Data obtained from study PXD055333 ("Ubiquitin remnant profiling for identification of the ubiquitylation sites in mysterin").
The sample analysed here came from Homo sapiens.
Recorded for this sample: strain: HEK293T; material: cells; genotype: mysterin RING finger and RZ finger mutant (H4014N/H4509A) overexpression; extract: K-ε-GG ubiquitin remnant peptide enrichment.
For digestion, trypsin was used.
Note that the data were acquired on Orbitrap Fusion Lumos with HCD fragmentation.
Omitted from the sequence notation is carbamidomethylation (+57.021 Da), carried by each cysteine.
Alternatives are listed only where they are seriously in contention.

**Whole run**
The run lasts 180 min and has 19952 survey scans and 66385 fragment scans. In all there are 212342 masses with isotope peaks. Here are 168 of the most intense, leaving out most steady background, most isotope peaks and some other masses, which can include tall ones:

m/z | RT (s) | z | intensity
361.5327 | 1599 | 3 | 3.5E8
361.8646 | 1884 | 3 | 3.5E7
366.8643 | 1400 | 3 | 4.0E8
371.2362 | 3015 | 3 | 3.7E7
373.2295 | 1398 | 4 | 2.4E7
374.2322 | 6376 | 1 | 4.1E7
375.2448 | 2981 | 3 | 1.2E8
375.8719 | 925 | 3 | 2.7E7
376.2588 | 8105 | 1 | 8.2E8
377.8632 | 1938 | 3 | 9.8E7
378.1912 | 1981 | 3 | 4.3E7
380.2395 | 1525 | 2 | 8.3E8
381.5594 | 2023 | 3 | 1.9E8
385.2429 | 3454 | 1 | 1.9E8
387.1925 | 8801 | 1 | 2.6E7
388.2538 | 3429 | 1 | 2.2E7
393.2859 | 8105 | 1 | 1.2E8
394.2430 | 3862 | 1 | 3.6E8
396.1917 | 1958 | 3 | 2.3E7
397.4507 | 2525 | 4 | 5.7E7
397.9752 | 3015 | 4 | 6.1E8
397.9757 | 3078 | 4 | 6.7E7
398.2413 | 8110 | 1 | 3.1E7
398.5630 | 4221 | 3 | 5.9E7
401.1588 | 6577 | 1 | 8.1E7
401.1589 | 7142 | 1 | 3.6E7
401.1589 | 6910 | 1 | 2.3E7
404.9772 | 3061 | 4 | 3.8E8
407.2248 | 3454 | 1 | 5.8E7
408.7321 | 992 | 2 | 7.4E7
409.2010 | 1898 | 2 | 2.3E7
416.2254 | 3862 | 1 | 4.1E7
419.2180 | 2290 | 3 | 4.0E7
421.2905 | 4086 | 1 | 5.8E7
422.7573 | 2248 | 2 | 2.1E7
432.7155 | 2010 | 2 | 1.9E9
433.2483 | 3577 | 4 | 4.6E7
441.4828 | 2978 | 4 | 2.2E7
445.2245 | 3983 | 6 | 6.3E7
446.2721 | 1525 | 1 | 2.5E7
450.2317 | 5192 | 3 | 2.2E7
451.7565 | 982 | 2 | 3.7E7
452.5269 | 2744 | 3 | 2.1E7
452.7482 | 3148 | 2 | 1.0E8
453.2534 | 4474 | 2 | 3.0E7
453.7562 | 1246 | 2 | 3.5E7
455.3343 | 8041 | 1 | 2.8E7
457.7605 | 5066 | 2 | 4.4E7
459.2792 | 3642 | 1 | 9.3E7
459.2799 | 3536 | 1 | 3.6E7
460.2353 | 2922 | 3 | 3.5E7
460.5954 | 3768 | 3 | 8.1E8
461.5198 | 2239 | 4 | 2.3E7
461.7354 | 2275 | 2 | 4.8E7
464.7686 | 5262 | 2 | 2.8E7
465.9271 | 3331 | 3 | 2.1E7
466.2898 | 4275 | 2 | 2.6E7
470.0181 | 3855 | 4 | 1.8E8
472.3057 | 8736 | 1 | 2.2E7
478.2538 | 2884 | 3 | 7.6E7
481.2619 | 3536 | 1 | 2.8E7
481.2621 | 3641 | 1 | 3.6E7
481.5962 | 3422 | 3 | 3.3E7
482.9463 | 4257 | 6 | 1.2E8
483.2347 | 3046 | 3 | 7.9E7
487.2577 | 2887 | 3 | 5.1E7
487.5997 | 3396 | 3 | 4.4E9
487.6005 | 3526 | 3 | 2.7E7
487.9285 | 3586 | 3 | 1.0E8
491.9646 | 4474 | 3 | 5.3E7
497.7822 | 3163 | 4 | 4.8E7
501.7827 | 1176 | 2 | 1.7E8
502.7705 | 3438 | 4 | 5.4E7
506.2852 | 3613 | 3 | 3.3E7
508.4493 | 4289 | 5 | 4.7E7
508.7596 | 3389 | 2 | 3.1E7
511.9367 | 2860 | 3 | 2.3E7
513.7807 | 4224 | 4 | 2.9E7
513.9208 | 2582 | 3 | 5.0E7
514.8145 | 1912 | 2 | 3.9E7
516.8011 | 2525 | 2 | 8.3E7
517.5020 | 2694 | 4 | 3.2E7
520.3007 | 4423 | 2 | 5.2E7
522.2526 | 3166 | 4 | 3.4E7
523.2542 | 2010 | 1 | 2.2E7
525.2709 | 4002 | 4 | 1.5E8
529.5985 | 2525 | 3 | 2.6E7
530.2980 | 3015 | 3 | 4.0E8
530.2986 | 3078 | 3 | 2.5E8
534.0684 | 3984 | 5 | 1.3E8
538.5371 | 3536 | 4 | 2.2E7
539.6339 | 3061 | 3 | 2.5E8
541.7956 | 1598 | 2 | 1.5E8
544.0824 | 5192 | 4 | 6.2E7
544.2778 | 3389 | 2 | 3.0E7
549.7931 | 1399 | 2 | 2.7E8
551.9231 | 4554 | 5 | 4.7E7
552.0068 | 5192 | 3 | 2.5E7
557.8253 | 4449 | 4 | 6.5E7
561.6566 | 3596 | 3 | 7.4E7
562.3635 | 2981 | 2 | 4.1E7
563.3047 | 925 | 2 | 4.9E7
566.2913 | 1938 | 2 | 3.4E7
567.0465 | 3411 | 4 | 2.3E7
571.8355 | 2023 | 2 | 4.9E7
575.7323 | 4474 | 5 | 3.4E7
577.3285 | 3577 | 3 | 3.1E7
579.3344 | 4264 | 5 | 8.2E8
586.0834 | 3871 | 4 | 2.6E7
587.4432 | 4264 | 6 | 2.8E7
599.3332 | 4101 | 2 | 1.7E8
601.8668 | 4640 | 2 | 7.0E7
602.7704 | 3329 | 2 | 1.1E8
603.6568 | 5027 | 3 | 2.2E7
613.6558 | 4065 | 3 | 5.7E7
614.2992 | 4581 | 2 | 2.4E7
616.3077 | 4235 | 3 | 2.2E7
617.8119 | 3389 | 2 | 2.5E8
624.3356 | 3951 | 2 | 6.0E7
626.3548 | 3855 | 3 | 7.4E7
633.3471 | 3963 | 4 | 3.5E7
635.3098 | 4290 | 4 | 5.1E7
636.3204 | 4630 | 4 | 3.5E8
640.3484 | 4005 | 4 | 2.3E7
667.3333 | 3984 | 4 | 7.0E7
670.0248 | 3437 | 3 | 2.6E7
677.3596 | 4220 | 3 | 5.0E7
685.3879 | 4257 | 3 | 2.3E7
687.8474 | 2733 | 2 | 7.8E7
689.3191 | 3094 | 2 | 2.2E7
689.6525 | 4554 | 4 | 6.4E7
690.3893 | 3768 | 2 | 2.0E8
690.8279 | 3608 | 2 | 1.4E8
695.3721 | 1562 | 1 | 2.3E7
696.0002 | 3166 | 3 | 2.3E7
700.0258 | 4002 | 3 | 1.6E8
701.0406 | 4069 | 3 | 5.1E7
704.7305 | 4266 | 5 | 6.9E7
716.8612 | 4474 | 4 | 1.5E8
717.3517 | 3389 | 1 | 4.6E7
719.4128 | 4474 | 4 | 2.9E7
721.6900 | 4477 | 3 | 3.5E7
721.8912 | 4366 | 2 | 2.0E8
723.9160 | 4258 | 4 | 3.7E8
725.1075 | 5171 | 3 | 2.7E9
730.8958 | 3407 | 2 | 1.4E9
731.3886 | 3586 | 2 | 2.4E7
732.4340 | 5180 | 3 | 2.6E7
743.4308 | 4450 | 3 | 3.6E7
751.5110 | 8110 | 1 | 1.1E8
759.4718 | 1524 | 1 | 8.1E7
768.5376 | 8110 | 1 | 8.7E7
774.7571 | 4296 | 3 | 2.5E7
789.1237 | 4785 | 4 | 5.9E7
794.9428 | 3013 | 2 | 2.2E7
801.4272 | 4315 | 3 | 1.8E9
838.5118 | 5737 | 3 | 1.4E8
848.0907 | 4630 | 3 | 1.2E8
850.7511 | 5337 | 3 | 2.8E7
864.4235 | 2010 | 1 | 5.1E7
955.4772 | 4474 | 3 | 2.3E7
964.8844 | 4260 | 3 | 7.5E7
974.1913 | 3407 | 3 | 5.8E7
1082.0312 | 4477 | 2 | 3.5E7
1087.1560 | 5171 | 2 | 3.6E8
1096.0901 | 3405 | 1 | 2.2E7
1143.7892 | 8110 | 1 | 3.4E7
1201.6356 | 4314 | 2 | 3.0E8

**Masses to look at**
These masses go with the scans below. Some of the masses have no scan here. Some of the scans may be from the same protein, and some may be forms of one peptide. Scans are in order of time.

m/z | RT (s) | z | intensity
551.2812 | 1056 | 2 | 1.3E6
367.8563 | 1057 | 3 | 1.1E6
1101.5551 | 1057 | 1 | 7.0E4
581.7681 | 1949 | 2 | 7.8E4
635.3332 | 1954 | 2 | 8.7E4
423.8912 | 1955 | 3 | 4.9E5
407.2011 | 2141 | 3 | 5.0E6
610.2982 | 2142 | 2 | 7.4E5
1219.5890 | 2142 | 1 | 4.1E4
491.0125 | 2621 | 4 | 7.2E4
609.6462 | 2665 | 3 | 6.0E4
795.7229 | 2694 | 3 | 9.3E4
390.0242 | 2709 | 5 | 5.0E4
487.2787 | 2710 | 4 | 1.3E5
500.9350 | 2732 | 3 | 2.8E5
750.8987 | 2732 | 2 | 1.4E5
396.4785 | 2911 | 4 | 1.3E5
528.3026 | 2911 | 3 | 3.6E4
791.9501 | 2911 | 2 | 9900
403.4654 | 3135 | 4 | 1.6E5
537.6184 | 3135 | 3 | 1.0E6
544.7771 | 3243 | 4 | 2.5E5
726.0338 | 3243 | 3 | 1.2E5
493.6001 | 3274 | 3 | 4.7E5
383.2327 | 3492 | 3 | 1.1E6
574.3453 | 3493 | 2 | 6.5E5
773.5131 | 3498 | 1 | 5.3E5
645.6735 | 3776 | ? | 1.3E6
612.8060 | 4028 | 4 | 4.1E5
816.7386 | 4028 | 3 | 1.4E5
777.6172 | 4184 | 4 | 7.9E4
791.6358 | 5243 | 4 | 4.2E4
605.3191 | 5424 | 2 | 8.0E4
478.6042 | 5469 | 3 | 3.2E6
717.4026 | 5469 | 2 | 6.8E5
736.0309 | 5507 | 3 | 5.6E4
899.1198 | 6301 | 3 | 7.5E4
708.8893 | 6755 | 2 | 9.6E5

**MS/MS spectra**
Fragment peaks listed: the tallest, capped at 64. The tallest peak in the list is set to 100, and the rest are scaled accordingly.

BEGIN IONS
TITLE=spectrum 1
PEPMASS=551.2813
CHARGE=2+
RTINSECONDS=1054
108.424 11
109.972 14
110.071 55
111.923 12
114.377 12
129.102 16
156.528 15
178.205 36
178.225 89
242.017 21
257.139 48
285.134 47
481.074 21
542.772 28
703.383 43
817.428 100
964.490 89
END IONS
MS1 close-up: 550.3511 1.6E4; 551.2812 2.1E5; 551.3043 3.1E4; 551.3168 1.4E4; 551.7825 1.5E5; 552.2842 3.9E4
Peak labels: 110.071 H immonium, 257.139 a2, 285.134 b2, 542.772 precursor-NH3(2+), 703.383 y5, 817.428 y6, 964.490 y7
Ranked matches:
#1 HFNK[GG]TGQR: 0.90

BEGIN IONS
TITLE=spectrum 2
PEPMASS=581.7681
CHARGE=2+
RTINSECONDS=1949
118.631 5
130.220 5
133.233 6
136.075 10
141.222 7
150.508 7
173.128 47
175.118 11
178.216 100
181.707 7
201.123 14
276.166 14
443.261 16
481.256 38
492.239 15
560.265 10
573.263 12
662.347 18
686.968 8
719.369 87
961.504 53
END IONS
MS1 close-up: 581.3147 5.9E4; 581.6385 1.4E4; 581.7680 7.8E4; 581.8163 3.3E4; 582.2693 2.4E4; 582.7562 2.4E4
Peak labels: nothing assigned
Ranked matches: no reliable match

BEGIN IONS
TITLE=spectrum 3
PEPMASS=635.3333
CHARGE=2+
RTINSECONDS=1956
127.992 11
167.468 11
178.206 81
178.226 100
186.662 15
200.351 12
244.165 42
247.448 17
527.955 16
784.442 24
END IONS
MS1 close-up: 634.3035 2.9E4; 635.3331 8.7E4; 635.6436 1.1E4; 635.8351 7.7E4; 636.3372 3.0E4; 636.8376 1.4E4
Peak labels: 244.165 y2, 784.442 y6
Ranked matches:
#1 K[GG]QDPEWKPK: 0.90

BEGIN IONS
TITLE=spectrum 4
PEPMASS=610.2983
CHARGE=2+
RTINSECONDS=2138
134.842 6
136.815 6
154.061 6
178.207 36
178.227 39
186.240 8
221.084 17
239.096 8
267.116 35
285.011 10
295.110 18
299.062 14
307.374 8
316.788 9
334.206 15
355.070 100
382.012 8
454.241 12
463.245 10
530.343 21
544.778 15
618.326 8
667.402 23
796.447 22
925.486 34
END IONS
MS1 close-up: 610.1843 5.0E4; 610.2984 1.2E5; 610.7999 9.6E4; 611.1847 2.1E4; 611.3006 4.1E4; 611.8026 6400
Peak labels: 267.116 a2, 295.110 b2, 334.206 y4(2+), 454.241 y6-H2O(2+), 463.245 y6(2+), 530.343 y3, 544.778 y7(2+), 667.402 y4, 796.447 y5, 925.486 y6
Ranked matches:
#1 MYEEHLK[GG]R: 0.99

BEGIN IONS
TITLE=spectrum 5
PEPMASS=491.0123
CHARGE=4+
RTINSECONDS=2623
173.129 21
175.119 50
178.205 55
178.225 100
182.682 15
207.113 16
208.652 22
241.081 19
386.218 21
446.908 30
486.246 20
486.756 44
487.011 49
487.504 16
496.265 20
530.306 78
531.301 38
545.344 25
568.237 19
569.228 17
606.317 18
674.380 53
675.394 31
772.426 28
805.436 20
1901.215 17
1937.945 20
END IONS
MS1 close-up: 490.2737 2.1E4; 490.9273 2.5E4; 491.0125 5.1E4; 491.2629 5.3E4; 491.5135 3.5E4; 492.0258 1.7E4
Peak labels: 175.119 y1, 208.652 y3(2+), 486.756 precursor-NH3(4+), 487.011 precursor-NH3(4+) 13C, 496.265 y8(2+), 545.344 y4, 674.380 y5, 805.436 y6
Ranked matches:
#1 K[GG]EAYVHKSVMEELKR: 0.60
#2 KEAYVHK[GG]SVMEELKR: 0.30
These differ only in where the modification sits.

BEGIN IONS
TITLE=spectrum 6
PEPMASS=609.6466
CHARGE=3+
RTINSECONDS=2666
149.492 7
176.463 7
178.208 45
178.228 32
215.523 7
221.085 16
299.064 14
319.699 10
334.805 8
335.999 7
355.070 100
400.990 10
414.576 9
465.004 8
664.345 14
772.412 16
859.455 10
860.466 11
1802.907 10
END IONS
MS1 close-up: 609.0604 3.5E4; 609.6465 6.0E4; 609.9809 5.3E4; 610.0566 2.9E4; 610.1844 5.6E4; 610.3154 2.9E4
Peak labels: 664.345 y11(2+), 772.412 y7, 859.455 y8, 860.466 y8 13C
Ranked matches:
#1 LGAGGGSPEK[GG]SPSAQELK: 0.60

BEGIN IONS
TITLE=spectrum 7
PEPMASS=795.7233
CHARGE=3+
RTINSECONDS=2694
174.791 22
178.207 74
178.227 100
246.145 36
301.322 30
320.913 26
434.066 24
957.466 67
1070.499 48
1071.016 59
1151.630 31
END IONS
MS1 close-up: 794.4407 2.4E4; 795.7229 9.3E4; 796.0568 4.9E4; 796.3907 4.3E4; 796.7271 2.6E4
Peak labels: 957.466 y9, 1070.499 b21(2+), 1071.016 y21(2+)
Ranked matches:
#1 [Acetyl]-MAARDELGLGGDSLEAM[Oxidation]PVPAAR: 0.55

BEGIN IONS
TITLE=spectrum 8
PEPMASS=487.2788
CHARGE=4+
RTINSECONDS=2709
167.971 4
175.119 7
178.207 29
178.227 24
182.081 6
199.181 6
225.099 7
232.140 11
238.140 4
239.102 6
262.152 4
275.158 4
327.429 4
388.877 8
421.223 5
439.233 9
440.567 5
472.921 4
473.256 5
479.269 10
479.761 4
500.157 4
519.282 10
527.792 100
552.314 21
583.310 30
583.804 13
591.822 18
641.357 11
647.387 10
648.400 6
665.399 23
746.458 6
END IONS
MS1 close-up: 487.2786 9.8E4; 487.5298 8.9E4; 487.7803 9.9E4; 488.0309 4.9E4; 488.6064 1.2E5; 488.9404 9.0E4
Peak labels: 175.119 y1, 225.099 b2, 232.140 y2, 421.223 b4-H2O, 439.233 b4, 479.269 y7(2+), 519.282 y8-NH3(2+), 527.792 y8(2+), 552.314 b5, 583.310 y9-NH3(2+), 591.822 y9(2+), 641.357 y10(2+), 647.387 b6-H2O, 665.399 b6, 746.458 b7-H2O
Ranked matches:
#1 SHTILLVQPTK[GG]RPEGR: 0.99

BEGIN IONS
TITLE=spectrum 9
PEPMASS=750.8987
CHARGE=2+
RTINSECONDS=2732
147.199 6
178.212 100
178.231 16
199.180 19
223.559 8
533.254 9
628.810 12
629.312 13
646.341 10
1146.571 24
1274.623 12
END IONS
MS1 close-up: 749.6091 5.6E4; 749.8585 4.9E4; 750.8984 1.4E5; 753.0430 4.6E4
Peak labels: 199.180 a2, 533.254 y4, 628.810 y9-H2O(2+), 629.312 y5-NH3, 646.341 y5, 1146.571 y8, 1274.623 y9
Ranked matches:
#1 LLQEK[GG]ELQEEK: 0.90

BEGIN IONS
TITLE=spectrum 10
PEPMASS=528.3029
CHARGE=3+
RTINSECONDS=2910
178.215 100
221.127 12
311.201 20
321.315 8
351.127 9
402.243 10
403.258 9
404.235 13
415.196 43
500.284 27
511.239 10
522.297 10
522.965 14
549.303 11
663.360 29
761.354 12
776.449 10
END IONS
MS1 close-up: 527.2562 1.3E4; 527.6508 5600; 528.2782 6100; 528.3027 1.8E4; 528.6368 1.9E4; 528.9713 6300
Peak labels: 402.243 y4, 404.235 b6(2+), 522.297 precursor-H2O(3+), 663.360 y6, 776.449 y7
Ranked matches:
#1 RK[GG]HLGTLNFGGIR: 0.90

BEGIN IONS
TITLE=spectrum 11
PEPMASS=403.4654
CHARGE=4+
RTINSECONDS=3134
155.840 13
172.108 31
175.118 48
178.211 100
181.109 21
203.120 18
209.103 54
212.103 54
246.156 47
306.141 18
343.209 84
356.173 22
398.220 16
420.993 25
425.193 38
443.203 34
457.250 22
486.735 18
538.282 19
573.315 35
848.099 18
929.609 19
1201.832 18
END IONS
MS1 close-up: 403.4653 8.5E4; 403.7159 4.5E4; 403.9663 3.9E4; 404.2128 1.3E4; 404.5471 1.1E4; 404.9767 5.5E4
Peak labels: 172.108 y3(2+), 175.118 y1, 181.109 a2, 209.103 b2, 212.103 internal NP, 246.156 y2, 343.209 y3, 356.173 b3, 425.193 b4-H2O, 443.203 b4, 457.250 y4, 538.282 b5-H2O
Ranked matches:
#1 HAFSLK[GG]QLDNPAR: 0.99

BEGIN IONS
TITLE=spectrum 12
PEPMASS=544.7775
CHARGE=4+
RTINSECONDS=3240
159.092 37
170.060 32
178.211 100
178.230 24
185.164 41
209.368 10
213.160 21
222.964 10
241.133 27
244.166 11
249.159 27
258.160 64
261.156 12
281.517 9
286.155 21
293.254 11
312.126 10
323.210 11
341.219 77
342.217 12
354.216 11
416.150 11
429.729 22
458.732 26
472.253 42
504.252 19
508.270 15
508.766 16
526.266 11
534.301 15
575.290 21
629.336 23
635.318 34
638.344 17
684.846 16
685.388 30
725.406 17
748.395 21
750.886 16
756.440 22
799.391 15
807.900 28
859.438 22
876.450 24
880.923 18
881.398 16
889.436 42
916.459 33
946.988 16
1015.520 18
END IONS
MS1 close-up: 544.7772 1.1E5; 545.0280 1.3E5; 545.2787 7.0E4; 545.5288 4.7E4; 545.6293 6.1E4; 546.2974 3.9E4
Peak labels: 159.092 W immonium, 185.164 internal VI-CO, 213.160 internal VI, 244.166 y2, 258.160 a2, 286.155 b2, 323.210 y3-H2O, 341.219 y3, 342.217 internal K[GG]V, 458.732 y8(2+), 508.270 y9(2+), 629.336 y10(2+), 684.846 y11-NH3(2+), 685.388 y6, 750.886 y12(2+), 799.391 y13-NH3(2+), 807.900 y13(2+), 880.923 y14-NH3(2+), 889.436 y14(2+), 916.459 y8, 1015.520 y9
Ranked matches:
#1 WVIYNDQK[GG]VCASEKPPK: 0.99

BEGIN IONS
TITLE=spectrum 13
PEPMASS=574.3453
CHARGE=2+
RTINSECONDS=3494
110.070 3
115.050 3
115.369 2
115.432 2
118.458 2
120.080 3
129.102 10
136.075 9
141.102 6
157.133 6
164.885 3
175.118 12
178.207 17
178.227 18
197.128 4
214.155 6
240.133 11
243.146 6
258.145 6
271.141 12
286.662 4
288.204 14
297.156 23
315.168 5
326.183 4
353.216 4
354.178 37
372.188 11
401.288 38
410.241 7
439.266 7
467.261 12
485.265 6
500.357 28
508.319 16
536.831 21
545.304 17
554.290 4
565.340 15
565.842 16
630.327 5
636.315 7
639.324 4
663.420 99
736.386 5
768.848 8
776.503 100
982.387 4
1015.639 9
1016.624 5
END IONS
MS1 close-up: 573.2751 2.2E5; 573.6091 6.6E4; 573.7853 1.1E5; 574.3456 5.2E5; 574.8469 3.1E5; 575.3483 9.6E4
Peak labels: 136.075 Y immonium, 175.118 y1, 288.204 y2, 354.178 b2-H2O, 372.188 b2, 401.288 y3, 467.261 b3-H2O, 500.357 y4, 565.340 precursor-H2O(2+), 565.842 precursor-H2O(2+) 13C, 630.327 b4-H2O, 663.420 y5, 776.503 y6
Ranked matches:
#1 EK[GG]IYVLLR: 0.99

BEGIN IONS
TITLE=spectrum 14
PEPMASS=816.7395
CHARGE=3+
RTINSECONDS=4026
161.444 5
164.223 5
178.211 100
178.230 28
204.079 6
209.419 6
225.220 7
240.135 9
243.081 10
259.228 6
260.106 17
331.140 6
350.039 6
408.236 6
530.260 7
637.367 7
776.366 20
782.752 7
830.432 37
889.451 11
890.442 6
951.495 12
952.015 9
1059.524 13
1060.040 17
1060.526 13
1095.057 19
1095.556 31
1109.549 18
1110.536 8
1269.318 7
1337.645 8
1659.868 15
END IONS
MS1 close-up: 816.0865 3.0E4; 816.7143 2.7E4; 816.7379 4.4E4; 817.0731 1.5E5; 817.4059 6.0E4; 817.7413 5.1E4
Peak labels: 260.106 b2, 331.140 b3, 776.366 y5, 830.432 y13(2+), 889.451 y6, 951.495 y14(2+), 1059.524 y16(2+), 1095.057 y17(2+), 1095.556 y17(2+) 13C, 1109.549 y8, 1337.645 y10, 1659.868 y13
Ranked matches:
#1 VCASEK[GG]PPKDLGYIYFYQR: 0.90

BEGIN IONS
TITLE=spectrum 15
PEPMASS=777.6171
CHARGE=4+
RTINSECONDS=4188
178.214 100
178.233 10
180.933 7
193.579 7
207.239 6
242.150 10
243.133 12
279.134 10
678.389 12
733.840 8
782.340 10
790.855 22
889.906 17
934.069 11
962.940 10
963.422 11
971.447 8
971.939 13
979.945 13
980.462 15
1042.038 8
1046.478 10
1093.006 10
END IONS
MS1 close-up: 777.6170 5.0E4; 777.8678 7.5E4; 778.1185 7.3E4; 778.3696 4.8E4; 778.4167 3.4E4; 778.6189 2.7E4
Peak labels: 242.150 y2-H2O, 243.133 y2-NH3, 733.840 b11(2+), 782.340 b12-NH3(2+), 790.855 b12(2+), 889.906 b14(2+), 962.940 b15-NH3(2+), 971.447 b15(2+), 980.462 b7
Ranked matches:
#1 HLNK[GG]MQNHGYENPTYK[GG]YLEQMQI: 0.35

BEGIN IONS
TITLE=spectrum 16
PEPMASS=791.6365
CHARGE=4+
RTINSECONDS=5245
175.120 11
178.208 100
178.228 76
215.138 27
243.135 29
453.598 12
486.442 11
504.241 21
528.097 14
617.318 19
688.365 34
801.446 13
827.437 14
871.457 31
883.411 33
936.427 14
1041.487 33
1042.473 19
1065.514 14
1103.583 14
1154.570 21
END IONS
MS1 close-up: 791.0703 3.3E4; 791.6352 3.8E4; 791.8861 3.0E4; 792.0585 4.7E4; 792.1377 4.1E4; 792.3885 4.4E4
Peak labels: 175.120 y1, 504.241 y4, 617.318 y5, 688.365 y6, 801.446 y7, 827.437 y13-NH3(2+), 871.457 y14(2+)
Ranked matches:
#1 YKDLEQQDCEIAQEIQEK[GG]LAIEAER: 0.75
#2 YK[GG]DLEQQDCEIAQEIQEKLAIEAER: 0.15
These differ only in where the modification sits.

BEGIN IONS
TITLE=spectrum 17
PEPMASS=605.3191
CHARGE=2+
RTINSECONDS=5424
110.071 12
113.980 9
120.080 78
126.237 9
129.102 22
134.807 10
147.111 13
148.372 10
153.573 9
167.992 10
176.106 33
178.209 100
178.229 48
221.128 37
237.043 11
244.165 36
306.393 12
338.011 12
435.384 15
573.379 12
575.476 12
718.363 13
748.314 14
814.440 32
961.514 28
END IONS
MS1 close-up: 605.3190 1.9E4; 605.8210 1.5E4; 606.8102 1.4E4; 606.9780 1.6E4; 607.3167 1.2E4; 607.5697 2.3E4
Peak labels: 120.080 F immonium, 129.102 y1-H2O, 147.111 y1, 221.128 a2, 244.165 y2, 814.440 y7, 961.514 y8
Ranked matches:
#1 FTFGLDWVPK: 0.85

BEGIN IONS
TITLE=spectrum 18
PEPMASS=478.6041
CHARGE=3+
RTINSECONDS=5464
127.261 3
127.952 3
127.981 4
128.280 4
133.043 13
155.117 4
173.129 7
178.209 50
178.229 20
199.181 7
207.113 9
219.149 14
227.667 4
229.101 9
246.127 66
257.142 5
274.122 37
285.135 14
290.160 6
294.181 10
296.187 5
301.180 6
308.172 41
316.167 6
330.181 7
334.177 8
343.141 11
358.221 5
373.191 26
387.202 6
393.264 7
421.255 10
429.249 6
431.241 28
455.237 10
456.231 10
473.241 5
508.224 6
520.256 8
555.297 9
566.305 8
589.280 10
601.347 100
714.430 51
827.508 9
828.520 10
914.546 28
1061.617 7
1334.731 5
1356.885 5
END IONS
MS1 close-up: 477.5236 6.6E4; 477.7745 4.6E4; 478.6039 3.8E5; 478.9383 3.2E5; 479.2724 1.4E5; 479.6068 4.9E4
Peak labels: 133.043 a1, 246.127 a2, 257.142 internal HF-CO, 274.122 b2, 285.135 internal HF, 294.181 y2, 301.180 y5(2+), 308.172 internal GLH, 316.167 internal VFS-H2O, 334.177 internal VFS, 373.191 b3, 421.255 internal IGLH, 431.241 y3, 455.237 internal GLHF, 520.256 b4, 589.280 b5-H2O, 601.347 y5, 714.430 y6, 827.508 y7, 914.546 y8, 1061.617 y9
Ranked matches:
#1 CLVFSLIGLHFK: 0.99

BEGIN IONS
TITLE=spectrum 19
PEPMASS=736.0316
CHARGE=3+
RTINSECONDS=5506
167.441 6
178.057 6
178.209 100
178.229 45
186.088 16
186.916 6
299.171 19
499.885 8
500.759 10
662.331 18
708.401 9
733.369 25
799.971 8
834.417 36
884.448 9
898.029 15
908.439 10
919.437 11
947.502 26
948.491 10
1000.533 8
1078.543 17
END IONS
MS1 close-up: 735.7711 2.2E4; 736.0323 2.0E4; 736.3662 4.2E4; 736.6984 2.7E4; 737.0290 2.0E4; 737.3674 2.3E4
Peak labels: 662.331 y5, 733.369 y6, 834.417 y7, 947.502 y8, 1078.543 y9
Ranked matches:
#1 QK[GG]MQQLEQMLTALDQMR: 0.90

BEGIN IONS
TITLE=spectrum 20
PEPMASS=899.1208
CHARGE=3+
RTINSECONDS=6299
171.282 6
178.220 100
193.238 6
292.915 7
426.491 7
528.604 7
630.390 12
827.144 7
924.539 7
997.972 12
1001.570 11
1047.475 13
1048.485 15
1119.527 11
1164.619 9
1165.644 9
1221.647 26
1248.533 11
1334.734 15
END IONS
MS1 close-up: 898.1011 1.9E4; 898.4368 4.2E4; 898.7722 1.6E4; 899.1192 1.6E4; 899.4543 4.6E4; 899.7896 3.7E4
Peak labels: 630.390 y4, 1001.570 y7, 1164.619 y8, 1221.647 y9, 1248.533 b12, 1334.734 y10
Ranked matches:
#1 VGQTAFDVADEDILGYLEELQK[GG]K: 0.90

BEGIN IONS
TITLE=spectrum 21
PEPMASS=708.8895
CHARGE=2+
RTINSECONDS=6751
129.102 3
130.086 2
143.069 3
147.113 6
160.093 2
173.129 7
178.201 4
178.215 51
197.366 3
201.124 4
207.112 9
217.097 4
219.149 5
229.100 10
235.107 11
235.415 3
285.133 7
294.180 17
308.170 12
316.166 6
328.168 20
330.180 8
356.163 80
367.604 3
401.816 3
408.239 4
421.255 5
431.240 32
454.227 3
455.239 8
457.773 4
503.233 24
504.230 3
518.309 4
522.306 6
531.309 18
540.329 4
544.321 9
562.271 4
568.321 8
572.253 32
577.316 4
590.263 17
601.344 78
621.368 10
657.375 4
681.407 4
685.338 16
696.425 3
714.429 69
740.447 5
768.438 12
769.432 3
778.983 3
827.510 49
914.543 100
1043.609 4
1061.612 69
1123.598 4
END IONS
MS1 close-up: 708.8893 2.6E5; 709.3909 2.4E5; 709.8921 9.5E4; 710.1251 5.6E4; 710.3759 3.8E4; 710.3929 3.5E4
Peak labels: nothing assigned
Ranked matches: unidentified

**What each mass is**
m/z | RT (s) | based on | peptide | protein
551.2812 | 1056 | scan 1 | HFNK[GG]TGQR | USP5
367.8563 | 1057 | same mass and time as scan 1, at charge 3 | HFNK[GG]TGQR | USP5
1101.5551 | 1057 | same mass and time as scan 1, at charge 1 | HFNK[GG]TGQR | USP5
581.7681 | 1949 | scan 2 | unassigned | -
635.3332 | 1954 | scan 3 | K[GG]QDPEWKPK | CCDC50
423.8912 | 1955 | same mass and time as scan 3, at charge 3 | K[GG]QDPEWKPK | CCDC50
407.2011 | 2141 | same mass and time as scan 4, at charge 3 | MYEEHLK[GG]R | ERH
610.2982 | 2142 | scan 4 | MYEEHLK[GG]R | ERH
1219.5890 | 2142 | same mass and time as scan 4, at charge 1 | MYEEHLK[GG]R | ERH
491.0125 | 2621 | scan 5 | K[GG]EAYVHKSVMEELKR (site uncertain) | MAGOHB (or a close relative)
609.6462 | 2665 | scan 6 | LGAGGGSPEK[GG]SPSAQELK (uncertain) | STUB1, if the peptide is right
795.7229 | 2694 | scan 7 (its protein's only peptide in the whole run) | [Acetyl]-MAARDELGLGGDSLEAM[Oxidation]PVPAAR (uncertain) | ZNF185, if the peptide is right (rests on one peptide)
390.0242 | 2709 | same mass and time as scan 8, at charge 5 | SHTILLVQPTK[GG]RPEGR | ERH
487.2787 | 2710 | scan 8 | SHTILLVQPTK[GG]RPEGR | ERH
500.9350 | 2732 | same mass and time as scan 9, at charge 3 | LLQEK[GG]ELQEEK | CCDC50
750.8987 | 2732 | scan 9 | LLQEK[GG]ELQEEK | CCDC50
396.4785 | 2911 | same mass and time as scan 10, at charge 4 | RK[GG]HLGTLNFGGIR | ATP6V0A1
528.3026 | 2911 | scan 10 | RK[GG]HLGTLNFGGIR | ATP6V0A1
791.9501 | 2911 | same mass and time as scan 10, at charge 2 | RK[GG]HLGTLNFGGIR | ATP6V0A1
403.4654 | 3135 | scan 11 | HAFSLK[GG]QLDNPAR | USP5
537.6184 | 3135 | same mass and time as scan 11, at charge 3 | HAFSLK[GG]QLDNPAR | USP5
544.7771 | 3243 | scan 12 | WVIYNDQK[GG]VCASEKPPK | USP5
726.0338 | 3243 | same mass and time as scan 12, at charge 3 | WVIYNDQK[GG]VCASEKPPK | USP5
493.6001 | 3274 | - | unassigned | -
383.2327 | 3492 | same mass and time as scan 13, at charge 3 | EK[GG]IYVLLR | ERH
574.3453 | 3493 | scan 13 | EK[GG]IYVLLR | ERH
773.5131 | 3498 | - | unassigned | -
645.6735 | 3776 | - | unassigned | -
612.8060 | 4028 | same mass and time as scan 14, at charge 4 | VCASEK[GG]PPKDLGYIYFYQR | USP5
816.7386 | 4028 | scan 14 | VCASEK[GG]PPKDLGYIYFYQR | USP5
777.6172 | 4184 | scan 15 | HLNK[GG]MQNHGYENPTYK[GG]YLEQMQI (only a guess) | APLP2, if the peptide is right
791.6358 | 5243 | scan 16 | YKDLEQQDCEIAQEIQEK[GG]LAIEAER (site uncertain) | CCDC50
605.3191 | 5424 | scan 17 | FTFGLDWVPK | USP5 (or a close relative)
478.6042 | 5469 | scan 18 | CLVFSLIGLHFK | MAGOHB (or a close relative)
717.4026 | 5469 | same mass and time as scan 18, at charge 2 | CLVFSLIGLHFK | MAGOHB (or a close relative)
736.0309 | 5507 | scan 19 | QK[GG]MQQLEQMLTALDQMR | STAT3
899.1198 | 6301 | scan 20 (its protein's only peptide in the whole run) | VGQTAFDVADEDILGYLEELQK[GG]K | PPP1R12A (rests on one peptide)
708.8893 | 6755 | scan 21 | unassigned | -

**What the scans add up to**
- Scans 1, 11, 12, 14 and 17: 5 peptides of Ubiquitin carboxyl-terminal hydrolase 5 (USP5, P45974). These scans cover residues 61-68, 179-191, 576-585 and 829-855 of its 858 residues. 1 of the peptides could also come from a close relative.
- Scans 3, 9 and 16: 3 peptides of Coiled-coil domain-containing protein 50 (CCDC50, Q8IVM0). These scans cover residues 77-101, 115-125 and 232-240 of its 306 residues.
- Scans 4, 8 and 13: 3 peptides of Enhancer of rudimentary homolog (ERH, P84090). These scans cover residues 2-17, 35-42 and 89-96 of its 104 residues.
- Scans 5 and 18: 2 peptides of Protein mago nashi homolog 2 (MAGOHB, Q96A72). These scans cover residues 50-64 and 133-144 of its 148 residues. Each could also come from a close relative.